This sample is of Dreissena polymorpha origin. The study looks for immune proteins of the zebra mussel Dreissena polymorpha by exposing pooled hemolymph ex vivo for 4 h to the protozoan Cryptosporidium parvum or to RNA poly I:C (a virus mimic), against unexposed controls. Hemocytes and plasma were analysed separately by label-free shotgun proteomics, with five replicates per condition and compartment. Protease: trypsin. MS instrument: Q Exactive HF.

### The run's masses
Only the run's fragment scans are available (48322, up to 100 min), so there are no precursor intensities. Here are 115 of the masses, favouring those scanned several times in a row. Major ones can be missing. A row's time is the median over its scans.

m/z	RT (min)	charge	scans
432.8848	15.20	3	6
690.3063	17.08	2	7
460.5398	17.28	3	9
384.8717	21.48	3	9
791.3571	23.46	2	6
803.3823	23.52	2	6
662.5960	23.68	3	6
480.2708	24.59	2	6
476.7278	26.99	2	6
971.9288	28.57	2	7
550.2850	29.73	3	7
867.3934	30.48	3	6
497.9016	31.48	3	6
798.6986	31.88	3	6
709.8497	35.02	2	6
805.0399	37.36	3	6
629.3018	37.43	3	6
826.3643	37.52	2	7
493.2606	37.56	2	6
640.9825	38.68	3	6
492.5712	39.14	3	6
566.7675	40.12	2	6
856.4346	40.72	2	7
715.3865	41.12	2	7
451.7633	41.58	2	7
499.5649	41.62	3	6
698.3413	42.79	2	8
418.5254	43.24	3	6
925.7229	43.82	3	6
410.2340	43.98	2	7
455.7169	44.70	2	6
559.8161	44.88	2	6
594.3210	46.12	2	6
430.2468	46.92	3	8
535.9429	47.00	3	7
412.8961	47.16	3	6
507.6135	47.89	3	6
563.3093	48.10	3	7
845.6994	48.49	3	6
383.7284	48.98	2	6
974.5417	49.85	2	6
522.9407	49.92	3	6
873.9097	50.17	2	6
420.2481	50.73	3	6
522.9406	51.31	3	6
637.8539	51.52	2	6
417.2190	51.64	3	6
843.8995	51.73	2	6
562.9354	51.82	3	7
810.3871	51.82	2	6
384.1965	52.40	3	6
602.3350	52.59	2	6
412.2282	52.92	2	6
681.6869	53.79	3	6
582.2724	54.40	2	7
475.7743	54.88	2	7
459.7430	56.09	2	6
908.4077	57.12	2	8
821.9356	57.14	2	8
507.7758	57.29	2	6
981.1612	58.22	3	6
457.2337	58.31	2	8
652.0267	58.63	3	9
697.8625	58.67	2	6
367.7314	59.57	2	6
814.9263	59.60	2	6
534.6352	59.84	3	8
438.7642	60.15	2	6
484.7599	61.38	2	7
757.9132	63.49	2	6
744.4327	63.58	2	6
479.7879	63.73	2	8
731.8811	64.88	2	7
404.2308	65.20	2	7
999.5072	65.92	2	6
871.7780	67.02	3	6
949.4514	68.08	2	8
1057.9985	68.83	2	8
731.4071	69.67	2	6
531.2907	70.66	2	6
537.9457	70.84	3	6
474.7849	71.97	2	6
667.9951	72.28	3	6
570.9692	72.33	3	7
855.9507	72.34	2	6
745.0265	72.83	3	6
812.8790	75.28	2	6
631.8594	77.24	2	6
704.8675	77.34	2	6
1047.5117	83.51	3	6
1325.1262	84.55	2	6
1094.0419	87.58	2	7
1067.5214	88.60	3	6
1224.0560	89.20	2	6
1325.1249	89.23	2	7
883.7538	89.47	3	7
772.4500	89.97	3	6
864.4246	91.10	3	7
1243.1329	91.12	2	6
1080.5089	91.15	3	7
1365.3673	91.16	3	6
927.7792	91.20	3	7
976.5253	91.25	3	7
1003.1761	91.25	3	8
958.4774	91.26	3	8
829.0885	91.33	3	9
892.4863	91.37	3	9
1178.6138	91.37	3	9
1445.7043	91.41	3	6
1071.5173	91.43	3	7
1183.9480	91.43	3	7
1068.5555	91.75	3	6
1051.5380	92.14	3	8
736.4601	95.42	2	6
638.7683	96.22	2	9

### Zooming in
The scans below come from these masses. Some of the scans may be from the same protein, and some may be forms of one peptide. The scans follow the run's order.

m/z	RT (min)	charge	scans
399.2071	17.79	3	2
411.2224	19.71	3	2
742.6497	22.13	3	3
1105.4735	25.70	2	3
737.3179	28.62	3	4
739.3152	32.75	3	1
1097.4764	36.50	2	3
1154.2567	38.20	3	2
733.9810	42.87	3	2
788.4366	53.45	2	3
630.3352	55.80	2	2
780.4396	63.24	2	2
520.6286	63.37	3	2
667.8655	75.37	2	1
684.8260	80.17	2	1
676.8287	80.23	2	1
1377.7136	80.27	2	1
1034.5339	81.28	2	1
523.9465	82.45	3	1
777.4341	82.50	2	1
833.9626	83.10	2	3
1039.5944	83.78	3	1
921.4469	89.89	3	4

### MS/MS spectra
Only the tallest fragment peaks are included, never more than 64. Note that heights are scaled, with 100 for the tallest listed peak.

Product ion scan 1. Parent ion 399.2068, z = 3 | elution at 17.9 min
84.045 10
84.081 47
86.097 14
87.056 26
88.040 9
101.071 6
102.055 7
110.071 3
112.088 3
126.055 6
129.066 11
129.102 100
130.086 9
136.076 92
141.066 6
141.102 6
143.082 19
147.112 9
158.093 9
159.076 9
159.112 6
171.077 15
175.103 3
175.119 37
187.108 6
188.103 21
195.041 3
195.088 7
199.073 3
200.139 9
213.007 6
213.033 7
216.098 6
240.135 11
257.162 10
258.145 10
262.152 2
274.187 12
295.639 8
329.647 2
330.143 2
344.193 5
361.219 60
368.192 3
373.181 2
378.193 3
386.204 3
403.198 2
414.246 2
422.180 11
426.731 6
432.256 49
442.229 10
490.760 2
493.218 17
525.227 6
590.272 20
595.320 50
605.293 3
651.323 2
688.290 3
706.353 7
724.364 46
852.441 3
What it could be:
1. NTGAKEYASVR: 99%
Fragment ions:
imm(E-H2O)	84.045
imm(K-NH3)	84.081
a1	87.056
int. GA-CO	101.071
imm(E)	102.055
imm(R-NH3)	112.088
int. GA	129.066
imm(Y)	136.076
int. TG-H2O	141.066
y1-NH3	158.093
int. TG	159.076
int. SV-CO	159.112
y1	175.119
int. SV	187.108
a2	188.103
b2-NH3	199.073
int. AK	200.139
b2	216.098
int. KE-H2O	240.135
y2-NH3	257.162
int. KE	258.145
y2	274.187
y3-NH3	344.193
y3	361.219
int. GAKE	386.204
y4-H2O	414.246
y7(2+)	426.731
y4	432.256
y9(2+)	490.760
y5	595.320
y6-H2O	706.353
y6	724.364

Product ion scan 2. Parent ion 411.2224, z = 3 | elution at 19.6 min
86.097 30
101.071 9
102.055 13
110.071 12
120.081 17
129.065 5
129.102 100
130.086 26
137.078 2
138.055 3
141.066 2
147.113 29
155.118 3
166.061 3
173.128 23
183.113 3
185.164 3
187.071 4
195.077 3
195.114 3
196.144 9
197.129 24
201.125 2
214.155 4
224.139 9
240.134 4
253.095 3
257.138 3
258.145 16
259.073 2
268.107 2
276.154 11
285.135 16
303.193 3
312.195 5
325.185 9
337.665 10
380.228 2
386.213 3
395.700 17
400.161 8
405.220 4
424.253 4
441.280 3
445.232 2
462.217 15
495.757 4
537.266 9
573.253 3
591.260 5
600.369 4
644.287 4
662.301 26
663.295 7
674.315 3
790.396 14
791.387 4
What it could be:
1. QLTVKAEGEEK: 99%
Fragment ions:
imm(L/I)	86.097
a1	101.071
imm(E)	102.055
y1-H2O	129.102
y1-NH3	130.086
y1	147.113
int. TV-CO	173.128
int. TV-H2O	183.113
int. EG	187.071
int. TV	201.125
a2	214.155
b2-H2O	224.139
y2-H2O	258.145
y2	276.154
b6-H2O(2+)	312.195
b3-H2O	325.185
y7(2+)	395.700
precursor-H2O(3+)	405.220
b4-H2O	424.253
y8(2+)	445.232
y4	462.217
y9(2+)	495.757
y5-H2O	573.253
y5	591.260
y6-H2O	644.287
y6	662.301
y7	790.396

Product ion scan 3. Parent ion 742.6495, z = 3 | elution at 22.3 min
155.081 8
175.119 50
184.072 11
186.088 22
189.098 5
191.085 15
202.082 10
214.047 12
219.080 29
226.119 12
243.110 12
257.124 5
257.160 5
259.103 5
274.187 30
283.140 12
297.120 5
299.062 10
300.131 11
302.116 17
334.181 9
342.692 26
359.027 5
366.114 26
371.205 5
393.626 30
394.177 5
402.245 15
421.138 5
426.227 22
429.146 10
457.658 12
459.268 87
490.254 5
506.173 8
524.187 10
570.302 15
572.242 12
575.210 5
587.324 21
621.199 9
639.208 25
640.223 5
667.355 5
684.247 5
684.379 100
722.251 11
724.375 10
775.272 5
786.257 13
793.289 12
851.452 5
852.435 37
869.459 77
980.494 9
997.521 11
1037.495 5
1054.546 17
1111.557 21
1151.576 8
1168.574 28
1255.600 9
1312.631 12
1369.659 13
What it could be:
1. M[+31.9898]AMSADM[+15.9949]AGGSGGGQQGPQGQVR: 70%
2. MAM[+31.9898]SADM[+15.9949]AGGSGGGQQGPQGQVR: 15%
The fragments leave the site open.
Fragment ions for the leading candidate:
int. GP	155.081
y1	175.119
int. GGS-H2O	184.072
int. GQ	186.088
int. MS-CO	191.085
int. GGS	202.082
int. MS	219.080
int. PQ	226.119
int. GGQ	243.110
int. QQ	257.124
y2-NH3	257.160
int. GGSG	259.103
y2	274.187
int. QGP	283.140
int. GGGQ	300.131
y6-NH3(2+)	334.181
y6(2+)	342.692
b3	366.114
y7(2+)	371.205
y3	402.245
int. SADM[+15.9949]	421.138
y4	459.268
b5-H2O	506.173
b5	524.187
y5-NH3	570.302
y5	587.324
b6-H2O	621.199
b6	639.208
y6-NH3	667.355
y6	684.379
b7-CH4SO	722.251
y7-NH3	724.375
b7	786.257
b8-CH4SO	793.289
y8-NH3	852.435
y8	869.459
y9-NH3	980.494
y9	997.521
y10-NH3	1037.495
y10	1054.546
y11	1111.557
y12	1168.574
y13	1255.600
y14	1312.631
y15	1369.659

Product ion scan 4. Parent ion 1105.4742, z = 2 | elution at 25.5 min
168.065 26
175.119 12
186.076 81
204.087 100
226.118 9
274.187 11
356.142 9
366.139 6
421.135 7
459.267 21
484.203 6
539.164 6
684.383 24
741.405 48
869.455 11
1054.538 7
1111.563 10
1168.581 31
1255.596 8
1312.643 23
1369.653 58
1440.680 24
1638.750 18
What it could be:
1. MAM[+15.9949]SADM[+15.9949]AGGSGGGQQGPQGQVR: 50%
2. M[+15.9949]AM[+15.9949]SADMAGGSGGGQQGPQGQVR: 35%
3. M[+15.9949]AMSADM[+15.9949]AGGSGGGQQGPQGQVR: 15%
The fragments leave the site open.
Fragment ions for the leading candidate:
y1	175.119
int. PQ	226.118
y2	274.187
y4	459.267
y6	684.383
y7	741.405
y8	869.455
y10	1054.538
y11	1111.563
y12	1168.581
y13	1255.596
y14	1312.643
y15	1369.653
y16	1440.680
y18-CH4SO	1638.750

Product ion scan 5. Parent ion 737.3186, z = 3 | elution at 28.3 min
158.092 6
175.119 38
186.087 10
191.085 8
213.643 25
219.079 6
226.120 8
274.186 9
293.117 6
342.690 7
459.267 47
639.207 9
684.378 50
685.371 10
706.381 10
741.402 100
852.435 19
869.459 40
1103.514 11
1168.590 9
What it could be:
1. M[+15.9949]AM[+15.9949]SADMAGGSGGGQQGPQGQVR: 65%
2. M[+15.9949]AMSADM[+15.9949]AGGSGGGQQGPQGQVR: 15%
3. MAM[+15.9949]SADM[+15.9949]AGGSGGGQQGPQGQVR: 5%
The fragments leave the site open.
Fragment ions for the leading candidate:
y1-NH3	158.092
y1	175.119
int. GQ	186.087
a2	191.085
b2	219.079
int. PQ	226.120
y2	274.186
y6(2+)	342.690
y4	459.267
b6	639.207
y6	684.378
y7	741.402
y8-NH3	852.435
y8	869.459
y12	1168.590

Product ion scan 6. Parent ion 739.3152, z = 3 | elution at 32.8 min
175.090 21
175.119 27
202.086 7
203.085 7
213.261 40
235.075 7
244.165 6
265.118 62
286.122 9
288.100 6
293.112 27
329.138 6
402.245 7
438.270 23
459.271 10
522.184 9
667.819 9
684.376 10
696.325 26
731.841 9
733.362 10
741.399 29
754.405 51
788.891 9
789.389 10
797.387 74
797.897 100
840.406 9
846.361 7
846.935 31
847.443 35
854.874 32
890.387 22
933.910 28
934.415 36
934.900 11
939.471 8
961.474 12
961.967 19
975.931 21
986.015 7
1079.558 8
What it could be: unassigned

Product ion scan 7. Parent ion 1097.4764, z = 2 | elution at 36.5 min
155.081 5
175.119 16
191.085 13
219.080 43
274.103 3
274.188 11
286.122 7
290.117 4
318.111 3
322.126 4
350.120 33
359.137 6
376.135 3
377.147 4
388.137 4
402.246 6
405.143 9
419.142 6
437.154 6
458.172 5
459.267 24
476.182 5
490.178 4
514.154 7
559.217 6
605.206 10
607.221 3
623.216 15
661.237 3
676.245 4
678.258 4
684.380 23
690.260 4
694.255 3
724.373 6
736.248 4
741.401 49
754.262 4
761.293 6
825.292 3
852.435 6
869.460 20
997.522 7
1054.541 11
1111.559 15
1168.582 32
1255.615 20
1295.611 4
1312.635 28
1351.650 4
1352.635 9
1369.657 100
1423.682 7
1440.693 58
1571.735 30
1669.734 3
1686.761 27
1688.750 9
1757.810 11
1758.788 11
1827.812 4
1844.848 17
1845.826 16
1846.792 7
What it could be:
1. M[+15.9949]AMSADMAGGSGGGQQGPQGQVR: 90%
2. MAM[+15.9949]SADMAGGSGGGQQGPQGQVR: 5%
The fragments leave the site open.
Fragment ions for the leading candidate:
b2-CH4SO	155.081
y1	175.119
a2	191.085
b2	219.080
int. SAD	274.103
y2	274.188
b3-CH4SO	286.122
int. AMS	290.117
int. ADM	318.111
a3	322.126
b3	350.120
y3	402.246
int. MSAD	405.143
b4-H2O	419.142
b4	437.154
y4	459.267
b5-H2O	490.178
b6-CH4SO	559.217
b6-H2O	605.206
b6	623.216
y6	684.380
b7-CH4SO	690.260
y7-NH3	724.373
b7-H2O	736.248
y7	741.401
b7	754.262
b8-CH4SO	761.293
b8	825.292
y8-NH3	852.435
y8	869.460
y9	997.522
y10	1054.541
y11	1111.559
y12	1168.582
y13	1255.615
y14-NH3	1295.611
y14	1312.635
y15-H2O	1351.650
y15-NH3	1352.635
y15	1369.657
y16	1440.693
y17	1571.735
y18-NH3	1669.734
y18	1686.761
y19	1757.810
y20-NH3	1827.812

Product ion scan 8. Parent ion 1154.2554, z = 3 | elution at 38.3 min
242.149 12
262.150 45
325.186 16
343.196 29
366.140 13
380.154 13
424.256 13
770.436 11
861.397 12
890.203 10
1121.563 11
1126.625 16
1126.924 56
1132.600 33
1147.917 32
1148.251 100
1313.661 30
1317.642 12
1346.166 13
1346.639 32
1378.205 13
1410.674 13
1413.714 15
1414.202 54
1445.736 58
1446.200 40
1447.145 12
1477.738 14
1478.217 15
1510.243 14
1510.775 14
What it could be:
1. QLTVKAEGEEKQTN[+0.9840]QAVLISM[+15.9949]QRPGSQTESR: 40%
2. QLTVKAEGEEKQTNQ[+0.9840]AVLISM[+15.9949]QRPGSQTESR: 15%
3. QLTVKAEGEEKQ[+0.9840]TNQAVLISM[+15.9949]QRPGSQTESR: 15%
4. QLTVKAEGEEKQTNQAVLISM[+15.9949]Q[+0.9840]RPGSQTESR: 15%
The fragments leave the site open.
Fragment ions for the leading candidate:
b2	242.149
y2	262.150
b3-H2O	325.186
b3	343.196
b4-H2O	424.256
b7	770.436
y8	861.397
precursor-H2O(3+)	1148.251
y23(2+)	1317.642
y24(2+)	1346.166
y25(2+)	1410.674
y26-CH4SO(2+)	1414.202
y26(2+)	1446.200
y27(2+)	1510.243

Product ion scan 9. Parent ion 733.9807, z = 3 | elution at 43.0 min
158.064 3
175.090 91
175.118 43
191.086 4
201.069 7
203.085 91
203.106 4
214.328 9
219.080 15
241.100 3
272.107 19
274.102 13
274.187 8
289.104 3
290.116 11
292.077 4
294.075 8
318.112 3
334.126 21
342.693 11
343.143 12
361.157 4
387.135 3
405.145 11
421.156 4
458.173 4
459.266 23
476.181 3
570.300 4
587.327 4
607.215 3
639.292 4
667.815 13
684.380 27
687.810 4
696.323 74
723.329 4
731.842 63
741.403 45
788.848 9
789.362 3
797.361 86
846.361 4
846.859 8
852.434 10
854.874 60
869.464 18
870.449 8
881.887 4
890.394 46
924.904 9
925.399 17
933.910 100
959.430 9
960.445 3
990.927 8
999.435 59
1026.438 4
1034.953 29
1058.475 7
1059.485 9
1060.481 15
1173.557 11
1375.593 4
What it could be: unassigned

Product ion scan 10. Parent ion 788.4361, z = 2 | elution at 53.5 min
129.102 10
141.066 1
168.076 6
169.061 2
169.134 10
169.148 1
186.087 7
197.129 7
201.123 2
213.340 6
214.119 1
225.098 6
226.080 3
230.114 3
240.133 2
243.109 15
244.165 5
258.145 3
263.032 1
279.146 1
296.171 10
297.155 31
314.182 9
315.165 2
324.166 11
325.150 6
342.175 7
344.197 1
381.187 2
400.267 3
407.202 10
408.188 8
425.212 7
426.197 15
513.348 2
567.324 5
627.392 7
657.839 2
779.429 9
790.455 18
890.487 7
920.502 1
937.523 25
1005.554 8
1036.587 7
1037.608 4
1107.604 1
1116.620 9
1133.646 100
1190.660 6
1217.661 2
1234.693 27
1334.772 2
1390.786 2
What it could be: not identified

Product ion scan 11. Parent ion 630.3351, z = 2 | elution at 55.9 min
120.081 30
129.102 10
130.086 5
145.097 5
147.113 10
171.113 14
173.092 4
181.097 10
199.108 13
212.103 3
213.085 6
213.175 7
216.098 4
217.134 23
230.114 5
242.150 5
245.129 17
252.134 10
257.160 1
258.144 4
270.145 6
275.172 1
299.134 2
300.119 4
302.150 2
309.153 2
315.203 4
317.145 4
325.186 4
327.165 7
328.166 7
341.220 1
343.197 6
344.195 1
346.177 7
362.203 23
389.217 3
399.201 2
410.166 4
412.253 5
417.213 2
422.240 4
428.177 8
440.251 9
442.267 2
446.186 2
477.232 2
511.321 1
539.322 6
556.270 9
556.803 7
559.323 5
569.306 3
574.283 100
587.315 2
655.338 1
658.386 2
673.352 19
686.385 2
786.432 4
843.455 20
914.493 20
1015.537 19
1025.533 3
What it could be:
1. FPTAGLVPDSQK: 99%
Fragment ions:
imm(F)	120.081
y1-H2O	129.102
y1-NH3	130.086
int. TA-CO	145.097
y1	147.113
int. GL	171.113
int. TA	173.092
int. PT-H2O	181.097
int. PT	199.108
int. TAG-H2O	212.103
int. PD	213.085
int. SQ	216.098
a2	217.134
int. TAG	230.114
int. AGL	242.150
b2	245.129
int. PTA-H2O	252.134
y2-H2O	257.160
y2-NH3	258.144
int. PTA	270.145
y2	275.172
int. PDS	300.119
int. PTAG	327.165
b3-H2O	328.166
int. AGLV	341.220
int. TAGL	343.197
y3-H2O	344.195
b3	346.177
y3	362.203
a4	389.217
b4-H2O	399.201
b4	417.213
int. PDSQ	428.177
int. PTAGL	440.251
y4	477.232
int. PTAGLV	539.322
y5-H2O	556.270
y11(2+)	556.803
a6	559.323
b6-H2O	569.306
y5	574.283
b6	587.315
y6-H2O	655.338
y6	673.352
b7	686.385
y7	786.432
y8	843.455
y9	914.493
y10	1015.537

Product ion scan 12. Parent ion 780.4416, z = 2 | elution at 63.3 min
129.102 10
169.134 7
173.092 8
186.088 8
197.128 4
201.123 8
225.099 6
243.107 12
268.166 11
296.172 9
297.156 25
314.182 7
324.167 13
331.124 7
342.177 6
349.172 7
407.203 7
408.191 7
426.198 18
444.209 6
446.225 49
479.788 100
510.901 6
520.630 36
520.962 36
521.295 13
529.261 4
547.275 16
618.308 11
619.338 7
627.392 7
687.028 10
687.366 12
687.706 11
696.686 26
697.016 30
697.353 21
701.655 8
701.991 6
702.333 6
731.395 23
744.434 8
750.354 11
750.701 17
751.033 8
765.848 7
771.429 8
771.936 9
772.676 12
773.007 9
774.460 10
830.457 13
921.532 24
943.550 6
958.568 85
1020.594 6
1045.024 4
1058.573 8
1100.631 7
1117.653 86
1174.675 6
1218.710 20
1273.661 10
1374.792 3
What it could be:
1. QGGVTPVFFNIRPK: 99%
Fragment ions:
y1-H2O	129.102
b2	186.088
b3-H2O	225.099
b3	243.107
a4	314.182
b4-H2O	324.167
b4	342.177
b5-NH3	426.198
y5	627.392
precursor-H2O(2+)	771.429
precursor-H2O(2+)+i	771.936
y6	774.460
y7	921.532
y8	1020.594
y9-NH3	1100.631
y9	1117.653
y10	1218.710
y12	1374.792
Further peaks fit a co-eluting peptide: ATISQDLVLATPSDK/2 at m/z 779.92, with b2 173.092, y3 349.172, y4 446.225, y5 547.275, y6 618.308, y7 731.395, y8 830.457, y9 943.550, y10 1058.573, y12 1273.661

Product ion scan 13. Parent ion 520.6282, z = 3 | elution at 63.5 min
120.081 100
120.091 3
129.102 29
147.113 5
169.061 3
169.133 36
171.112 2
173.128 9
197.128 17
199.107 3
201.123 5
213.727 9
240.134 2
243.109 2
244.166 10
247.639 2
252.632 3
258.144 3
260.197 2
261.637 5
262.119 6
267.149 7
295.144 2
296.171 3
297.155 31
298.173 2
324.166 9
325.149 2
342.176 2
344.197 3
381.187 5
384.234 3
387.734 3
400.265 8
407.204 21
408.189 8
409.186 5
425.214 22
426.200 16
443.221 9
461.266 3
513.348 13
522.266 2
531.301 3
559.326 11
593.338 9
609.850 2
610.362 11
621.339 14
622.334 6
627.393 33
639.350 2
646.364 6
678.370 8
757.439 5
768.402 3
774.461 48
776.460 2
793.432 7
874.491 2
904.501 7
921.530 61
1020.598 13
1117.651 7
The same neutral mass as scan 12, at another charge and at about the same time. Recurring here: scan 12's b3, b4, y5, y6, y7, y8 and y9.
What it could be:
1. QGGVTPVFFNIRPK: 99%
Fragment ions:
imm(F)	120.081
y1-H2O	129.102
y1	147.113
b2-NH3	169.061
int. PV-CO	169.133
int. TP-CO	171.112
int. VT-CO	173.128
int. PV	197.128
int. TP	199.107
int. VT	201.123
int. GVT-H2O	240.134
b3	243.109
y2	244.166
int. GVT	258.144
int. FN	262.119
int. FF-CO	267.149
int. FF	295.144
int. VTP	298.173
b4-H2O	324.166
b4-NH3	325.149
b4	342.176
int. PVF	344.197
int. NIR	384.234
y6(2+)	387.734
y3	400.265
int. FFN	409.186
b5-H2O	425.214
b5-NH3	426.200
b5	443.221
y7(2+)	461.266
y4	513.348
b6-H2O	522.266
int. FNIR	531.301
y9(2+)	559.326
y10(2+)	609.850
y5-NH3	610.362
b7-H2O	621.339
y5	627.393
b7	639.350
y6-NH3	757.439
b8-H2O	768.402
y6	774.461
y7-NH3	904.501
y7	921.530
y8	1020.598
y9	1117.651

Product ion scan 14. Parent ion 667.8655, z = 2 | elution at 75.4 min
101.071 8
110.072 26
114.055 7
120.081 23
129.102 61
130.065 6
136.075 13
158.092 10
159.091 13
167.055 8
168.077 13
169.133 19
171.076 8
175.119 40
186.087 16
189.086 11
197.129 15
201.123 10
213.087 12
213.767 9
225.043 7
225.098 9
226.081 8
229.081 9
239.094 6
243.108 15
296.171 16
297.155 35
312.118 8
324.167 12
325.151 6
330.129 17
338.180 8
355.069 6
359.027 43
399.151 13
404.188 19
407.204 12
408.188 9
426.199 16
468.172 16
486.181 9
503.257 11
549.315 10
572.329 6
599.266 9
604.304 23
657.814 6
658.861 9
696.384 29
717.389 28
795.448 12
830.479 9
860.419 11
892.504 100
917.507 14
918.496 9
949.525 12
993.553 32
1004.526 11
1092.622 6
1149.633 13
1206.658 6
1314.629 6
Compared with scan 13, this peptide measures about 225.15 Da lighter. Shared peaks include scan 13's b3. Shifted by that mass: that scan's y3 to 175.119 (y1 here), y6 to 549.315 (y4 here), y7 to 696.384 (y5 here), y8 to 795.448 (y6 here), y9 to 892.504 (y7 here).
What it could be:
1. QGGVTPVFFNIR: 99%
Fragment ions:
a1	101.071
imm(F)	120.081
a2	158.092
b2-H2O	168.077
y1	175.119
b2	186.087
b3-H2O	225.098
b3-NH3	226.081
b3	243.108
b4-H2O	324.167
b4-NH3	325.151
b5-NH3	426.199
y4	549.315
precursor-H2O(2+)	658.861
y5	696.384
y6	795.448
y7	892.504
y8	993.553
y9	1092.622
y10	1149.633
y11	1206.658

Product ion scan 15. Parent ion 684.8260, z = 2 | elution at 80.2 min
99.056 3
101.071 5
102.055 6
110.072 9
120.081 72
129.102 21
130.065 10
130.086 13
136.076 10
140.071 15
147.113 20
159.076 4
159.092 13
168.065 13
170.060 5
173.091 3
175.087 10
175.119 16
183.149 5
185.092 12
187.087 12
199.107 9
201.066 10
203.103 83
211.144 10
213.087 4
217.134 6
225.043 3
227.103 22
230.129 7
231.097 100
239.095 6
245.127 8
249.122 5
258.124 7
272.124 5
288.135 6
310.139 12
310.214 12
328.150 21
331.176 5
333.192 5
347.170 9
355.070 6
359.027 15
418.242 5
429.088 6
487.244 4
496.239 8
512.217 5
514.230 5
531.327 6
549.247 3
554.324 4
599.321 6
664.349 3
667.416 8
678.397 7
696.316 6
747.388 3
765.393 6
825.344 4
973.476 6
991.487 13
What it could be:
1. TEFPETW[+31.9898]LWK: 70%
2. TEFPETWLW[+31.9898]K: 15%
The fragments leave the site open.
Fragment ions for the leading candidate:
imm(E)	102.055
imm(F)	120.081
y1-H2O	129.102
y1-NH3	130.086
y1	147.113
imm(W)	159.092
int. PE-CO	199.107
a2	203.103
b2-H2O	213.087
int. FP-CO	217.134
int. PE	227.103
b2	231.097
int. FP	245.127
int. PET-H2O	310.139
int. PET	328.150
y2	333.192
y7-H2O(2+)	487.244
y4	664.349
y5-H2O	747.388
y5	765.393
y7-H2O	973.476
y7	991.487

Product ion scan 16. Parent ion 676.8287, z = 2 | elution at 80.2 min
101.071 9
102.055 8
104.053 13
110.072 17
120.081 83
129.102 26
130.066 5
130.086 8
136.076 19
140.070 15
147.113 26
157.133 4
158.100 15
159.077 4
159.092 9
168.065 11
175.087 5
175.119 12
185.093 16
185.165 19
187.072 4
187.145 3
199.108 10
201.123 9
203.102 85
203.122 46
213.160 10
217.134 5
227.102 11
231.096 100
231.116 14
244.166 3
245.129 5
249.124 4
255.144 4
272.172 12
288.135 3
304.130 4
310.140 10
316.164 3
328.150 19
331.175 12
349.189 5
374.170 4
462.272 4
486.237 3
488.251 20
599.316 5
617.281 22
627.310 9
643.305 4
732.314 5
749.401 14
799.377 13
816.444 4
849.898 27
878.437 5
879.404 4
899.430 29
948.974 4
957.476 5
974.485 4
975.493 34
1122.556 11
What it could be:
1. TEFPETWLW[+15.9949]K: 90%
Fragment ions:
imm(E)	102.055
imm(F)	120.081
y1-H2O	129.102
y1-NH3	130.086
y1	147.113
imm(W)	159.092
int. PE-CO	199.108
a2	203.102
int. FP-CO	217.134
int. PE	227.102
b2	231.096
int. FP	245.129
int. TW	288.135
int. PET-H2O	310.140
int. LW[+15.9949]	316.164
int. PET	328.150
y2-H2O	331.175
y2	349.189
int. EFP	374.170
y3	462.272
y7(2+)	488.251
int. PETWL	627.310
y5	749.401
y6	878.437
y7-H2O	957.476
y7	975.493
y8	1122.556

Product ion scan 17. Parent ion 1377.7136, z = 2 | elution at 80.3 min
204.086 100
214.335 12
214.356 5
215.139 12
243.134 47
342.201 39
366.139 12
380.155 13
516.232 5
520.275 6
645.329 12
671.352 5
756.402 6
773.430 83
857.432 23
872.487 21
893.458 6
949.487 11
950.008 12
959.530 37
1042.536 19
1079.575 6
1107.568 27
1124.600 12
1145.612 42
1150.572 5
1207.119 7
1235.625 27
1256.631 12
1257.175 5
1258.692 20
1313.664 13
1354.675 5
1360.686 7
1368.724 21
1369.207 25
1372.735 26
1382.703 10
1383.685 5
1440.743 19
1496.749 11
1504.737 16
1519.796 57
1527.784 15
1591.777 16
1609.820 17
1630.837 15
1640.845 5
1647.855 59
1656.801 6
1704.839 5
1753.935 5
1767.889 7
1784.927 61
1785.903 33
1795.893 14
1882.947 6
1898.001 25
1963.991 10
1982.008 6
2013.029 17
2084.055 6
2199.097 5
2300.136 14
What it could be: unidentified

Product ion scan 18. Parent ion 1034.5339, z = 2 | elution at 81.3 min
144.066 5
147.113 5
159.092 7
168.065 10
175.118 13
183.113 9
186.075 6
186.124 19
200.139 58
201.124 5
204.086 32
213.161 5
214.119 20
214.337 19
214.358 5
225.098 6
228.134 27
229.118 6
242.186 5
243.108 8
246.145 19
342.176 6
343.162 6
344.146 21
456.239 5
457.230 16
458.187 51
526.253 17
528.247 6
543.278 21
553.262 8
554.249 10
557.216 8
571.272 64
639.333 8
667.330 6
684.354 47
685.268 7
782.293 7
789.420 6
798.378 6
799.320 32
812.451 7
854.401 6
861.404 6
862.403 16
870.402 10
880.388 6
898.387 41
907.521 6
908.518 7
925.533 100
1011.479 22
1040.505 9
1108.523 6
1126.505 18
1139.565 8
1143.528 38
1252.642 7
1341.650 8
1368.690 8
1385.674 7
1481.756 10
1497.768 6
What it could be:
1. NIDDLIKIPDGTGEQNVLN: 99%
Fragment ions:
int. NV-CO	186.124
a2	200.139
int. VL	213.161
int. NV	214.119
b2	228.134
y2-NH3	229.118
int. IK	242.186
int. QN	243.108
y2	246.145
int. QNV	342.176
b3	343.162
int. IDD	344.146
int. IDDL	457.230
b4	458.187
a5	543.278
b5-H2O	553.262
b5-NH3	554.249
int. PDGTGE	557.216
b5	571.272
b12-H2O(2+)	639.333
b6-NH3	667.330
b6	684.354
b7	812.451
b8-H2O	907.521
b8-NH3	908.518
b8	925.533
y11-NH3	1126.505
y11	1143.528
b14	1481.756

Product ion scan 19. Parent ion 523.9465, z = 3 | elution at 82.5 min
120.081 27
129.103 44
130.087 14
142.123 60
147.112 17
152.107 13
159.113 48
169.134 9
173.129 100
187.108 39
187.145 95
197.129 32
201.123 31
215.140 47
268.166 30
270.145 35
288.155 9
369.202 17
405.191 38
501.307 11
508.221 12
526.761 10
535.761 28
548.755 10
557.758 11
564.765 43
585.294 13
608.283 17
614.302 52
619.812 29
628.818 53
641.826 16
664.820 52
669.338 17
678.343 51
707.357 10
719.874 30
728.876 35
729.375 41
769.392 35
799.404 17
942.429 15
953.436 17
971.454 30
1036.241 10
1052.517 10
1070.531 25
What it could be:
1. ITVSVVGDLFGPSLK with a calcium ion in place of two protons (+37.947 Da); the site is not settled: 90%
Fragment ions:
imm(F)	120.081
y1-H2O	129.103
y1-NH3	130.087
y1	147.112
int. VS-CO	159.113
int. TV-CO	173.129
int. VS	187.108
a2	187.145
b2-H2O	197.129
int. TV	201.123
b2	215.140
int. TVS-H2O	270.145
int. TVS	288.155
y5	501.307
y10-H2O(2+)	526.761
y10(2+)	535.761
y11(2+)	585.294
y12-H2O(2+)	619.812
y12(2+)	628.818
y13-H2O(2+)	669.338
y13(2+)	678.343
y14-H2O(2+)	719.874
y14(2+)	728.876
y14(2+)+i	729.375
y9-H2O	953.436
y9	971.454
y10-H2O	1052.517
y10	1070.531

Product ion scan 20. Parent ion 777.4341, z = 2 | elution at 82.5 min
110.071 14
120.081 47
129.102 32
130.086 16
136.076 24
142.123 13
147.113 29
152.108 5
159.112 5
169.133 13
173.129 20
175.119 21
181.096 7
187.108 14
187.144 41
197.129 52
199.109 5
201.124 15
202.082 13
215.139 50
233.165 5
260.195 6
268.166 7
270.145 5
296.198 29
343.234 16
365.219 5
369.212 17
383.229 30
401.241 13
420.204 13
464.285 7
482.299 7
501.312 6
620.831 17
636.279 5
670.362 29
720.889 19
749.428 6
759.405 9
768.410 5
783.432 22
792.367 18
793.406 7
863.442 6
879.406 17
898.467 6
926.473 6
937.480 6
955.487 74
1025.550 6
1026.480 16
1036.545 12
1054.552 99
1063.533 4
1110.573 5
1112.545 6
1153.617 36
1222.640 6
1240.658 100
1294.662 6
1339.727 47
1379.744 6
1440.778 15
Compared with scan 19, the neutral mass is about 15.96 Da lighter. Recurring here: that scan's b2, y1 and y5. Moved by the same mass, divided by the ion's charge: scan 19's y9 to 955.487, y10 to 1054.552, y12(2+) to 620.831, y13(2+) to 670.362, y14(2+) to 720.889.
What it could be:
1. ITVSVVGDLFGPSLK plus a sodium ion in place of a proton (+21.982 Da), site not determined: 90%
Fragment ions:
imm(F)	120.081
y1-H2O	129.102
y1-NH3	130.086
y1	147.113
int. VS-CO	159.112
int. TV-CO	173.129
int. VS	187.108
a2	187.144
b2-H2O	197.129
int. TV	201.124
b2	215.139
y2	260.195
b3-H2O	296.198
b4-H2O	383.229
b4	401.241
b5-H2O	482.299
y5	501.312
y12(2+)	620.831
y13(2+)	670.362
y14(2+)	720.889
b8	793.406
y8	898.467
y9-H2O	937.480
y9	955.487
y10-H2O	1036.545
y10	1054.552
b11	1110.573
y11	1153.617
y12-H2O	1222.640
y12	1240.658
b13	1294.662
y13	1339.727
y14	1440.778

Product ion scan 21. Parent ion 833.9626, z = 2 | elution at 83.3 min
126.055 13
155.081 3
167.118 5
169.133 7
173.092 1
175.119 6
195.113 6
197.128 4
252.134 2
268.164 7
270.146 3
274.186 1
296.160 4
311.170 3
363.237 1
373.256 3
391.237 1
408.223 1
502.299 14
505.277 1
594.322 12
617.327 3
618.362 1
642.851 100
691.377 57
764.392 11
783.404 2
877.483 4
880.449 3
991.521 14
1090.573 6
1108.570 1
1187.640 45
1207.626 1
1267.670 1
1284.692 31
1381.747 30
What it could be:
1. ATIPPPVNIFDEVVR: 99%
Fragment ions:
b2-H2O	155.081
int. PP-CO	167.118
int. PV-CO	169.133
b2	173.092
y1	175.119
int. PP	195.113
int. PV	197.128
b3-H2O	268.164
y2	274.186
int. PVN	311.170
y3	373.256
int. PPPV	391.237
int. PPVN	408.223
y4	502.299
int. PPPVN	505.277
y10(2+)	594.322
y5	617.327
int. PPPVNI	618.362
y11(2+)	642.851
y12(2+)	691.377
y6	764.392
y7	877.483
y8	991.521
y10	1187.640
y11-NH3	1267.670
y11	1284.692
y12	1381.747

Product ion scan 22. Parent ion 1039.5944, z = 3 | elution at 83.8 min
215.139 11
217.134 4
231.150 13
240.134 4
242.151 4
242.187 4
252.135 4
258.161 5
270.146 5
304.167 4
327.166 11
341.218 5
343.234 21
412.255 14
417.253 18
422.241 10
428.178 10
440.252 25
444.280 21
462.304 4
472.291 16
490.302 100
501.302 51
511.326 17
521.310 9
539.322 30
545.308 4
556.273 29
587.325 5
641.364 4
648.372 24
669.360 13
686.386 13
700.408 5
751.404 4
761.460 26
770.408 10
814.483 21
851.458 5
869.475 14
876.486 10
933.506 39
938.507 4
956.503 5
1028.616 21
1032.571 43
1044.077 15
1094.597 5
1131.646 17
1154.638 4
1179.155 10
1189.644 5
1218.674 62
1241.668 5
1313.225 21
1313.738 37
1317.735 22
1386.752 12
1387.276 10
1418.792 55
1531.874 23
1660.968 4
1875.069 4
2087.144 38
What it could be:
1. TIKFPTAGLVPDSQKITVSVVGDLFGPSLK selected as M+2: 99%
Fragment ions:
b2	215.139
y5-H2O(2+)	242.151
y2-H2O	242.187
int. PTA-H2O	252.135
int. PTA	270.146
int. PTAG	327.166
int. AGLV	341.218
b3	343.234
int. PDSQ	428.178
int. PTAGL	440.252
y4	444.280
b4-H2O	472.291
b4	490.302
y5	501.302
int. PTAGLV	539.322
int. PDSQK	556.273
y6	648.372
int. PDSQKI	669.360
y7	761.460
y8	876.486
y9	933.506
b10	1028.616
y10	1032.571
y20(2+)	1044.077
y11	1131.646
y12	1218.674
y26(2+)	1313.225
y26(2+)+i	1313.738
y13	1317.735
y27(2+)	1386.752
y14	1418.792
y15	1531.874
y18	1875.069
y20	2087.144

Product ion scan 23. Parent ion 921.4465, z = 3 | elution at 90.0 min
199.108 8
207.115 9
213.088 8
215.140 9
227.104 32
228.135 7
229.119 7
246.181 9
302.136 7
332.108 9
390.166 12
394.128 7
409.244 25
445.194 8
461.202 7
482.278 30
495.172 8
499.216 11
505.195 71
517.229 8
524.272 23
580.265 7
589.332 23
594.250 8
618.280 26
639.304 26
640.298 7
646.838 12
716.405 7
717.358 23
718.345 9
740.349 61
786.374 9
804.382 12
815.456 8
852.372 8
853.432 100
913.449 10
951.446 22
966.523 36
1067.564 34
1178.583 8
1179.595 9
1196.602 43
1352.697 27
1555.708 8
What it could be:
1. FSPEYDIVSVDSAGVETIITDDYVK: 99%
Fragment ions:
int. PE-CO	199.108
a2	207.115
int. TI	215.140
int. PE	227.104
int. AGV	228.135
int. DI	229.119
y2	246.181
int. SVD	302.136
int. TDD	332.108
int. PEY	390.166
int. DDY	394.128
y3	409.244
int. ITDD	445.194
b4	461.202
int. TDDY	495.172
int. PEYD	505.195
y4	524.272
int. PEYDI	618.280
y5	639.304
y6	740.349
b7	852.372
y7	853.432
b8	951.446
y8	966.523
y9	1067.564
y10	1196.602
y12	1352.697

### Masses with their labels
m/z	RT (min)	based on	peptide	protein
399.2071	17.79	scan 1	NTGAKEYASVR	Uncharacterized protein (A0A9D4K9F4)
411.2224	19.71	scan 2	QLTVKAEGEEK	Uncharacterized protein (A0A9D4K9F4)
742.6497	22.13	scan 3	M[+31.9898]AMSADM[+15.9949]AGGSGGGQQGPQGQVR (site uncertain)	Uncharacterized protein (A0A9D4K9F4)
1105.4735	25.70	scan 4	MAM[+15.9949]SADM[+15.9949]AGGSGGGQQGPQGQVR (site uncertain)	Uncharacterized protein (A0A9D4K9F4)
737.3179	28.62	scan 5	M[+15.9949]AM[+15.9949]SADMAGGSGGGQQGPQGQVR (site uncertain)	Uncharacterized protein (A0A9D4K9F4)
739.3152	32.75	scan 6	unknown	-
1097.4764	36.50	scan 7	M[+15.9949]AMSADMAGGSGGGQQGPQGQVR (site uncertain)	Uncharacterized protein (A0A9D4K9F4)
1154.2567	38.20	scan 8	QLTVKAEGEEKQTN[+0.9840]QAVLISM[+15.9949]QRPGSQTESR (site uncertain)	Uncharacterized protein (A0A9D4K9F4)
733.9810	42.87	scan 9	unknown	-
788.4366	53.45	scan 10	unknown	-
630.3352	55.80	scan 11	FPTAGLVPDSQK	Uncharacterized protein (A0A9D4K9F4)
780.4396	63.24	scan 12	QGGVTPVFFNIRPK	Uncharacterized protein (A0A9D4K9F4)
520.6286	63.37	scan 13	QGGVTPVFFNIRPK	Uncharacterized protein (A0A9D4K9F4)
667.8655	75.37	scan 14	QGGVTPVFFNIR	Uncharacterized protein (A0A9D4K9F4)
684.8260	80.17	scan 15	TEFPETW[+31.9898]LWK (site uncertain)	Uncharacterized protein (A0A9D4K9F4)
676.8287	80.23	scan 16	TEFPETWLW[+15.9949]K	Uncharacterized protein (A0A9D4K9F4)
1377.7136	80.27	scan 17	unknown	-
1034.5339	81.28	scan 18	NIDDLIKIPDGTGEQNVLN	Uncharacterized protein (A0A9D4K9F4)
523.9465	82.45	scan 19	ITVSVVGDLFGPSLK with a calcium ion in place of two protons (+37.947 Da); the site is not settled	Uncharacterized protein (A0A9D4K9F4)
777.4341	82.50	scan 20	ITVSVVGDLFGPSLK with a sodium ion in place of a proton (+21.982 Da); the site is not settled	Uncharacterized protein (A0A9D4K9F4)
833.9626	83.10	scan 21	ATIPPPVNIFDEVVR	Uncharacterized protein (A0A9D4K9F4)
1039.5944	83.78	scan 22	TIKFPTAGLVPDSQKITVSVVGDLFGPSLK selected as M+2	Uncharacterized protein (A0A9D4K9F4)
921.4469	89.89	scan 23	FSPEYDIVSVDSAGVETIITDDYVK	Uncharacterized protein (A0A9D4K9F4)

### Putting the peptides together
- Scans 1, 2, 3, 4, 5, 7, 8, 11, 12, 13, 14, 15, 16, 18, 19, 20, 21, 22 and 23: 13 peptides of Uncharacterized protein (DPMN_108715, A0A9D4K9F4). These scans cover residues 729-761, 838-848, 851-875, 881-894 and 905-999 of its 1146 residues.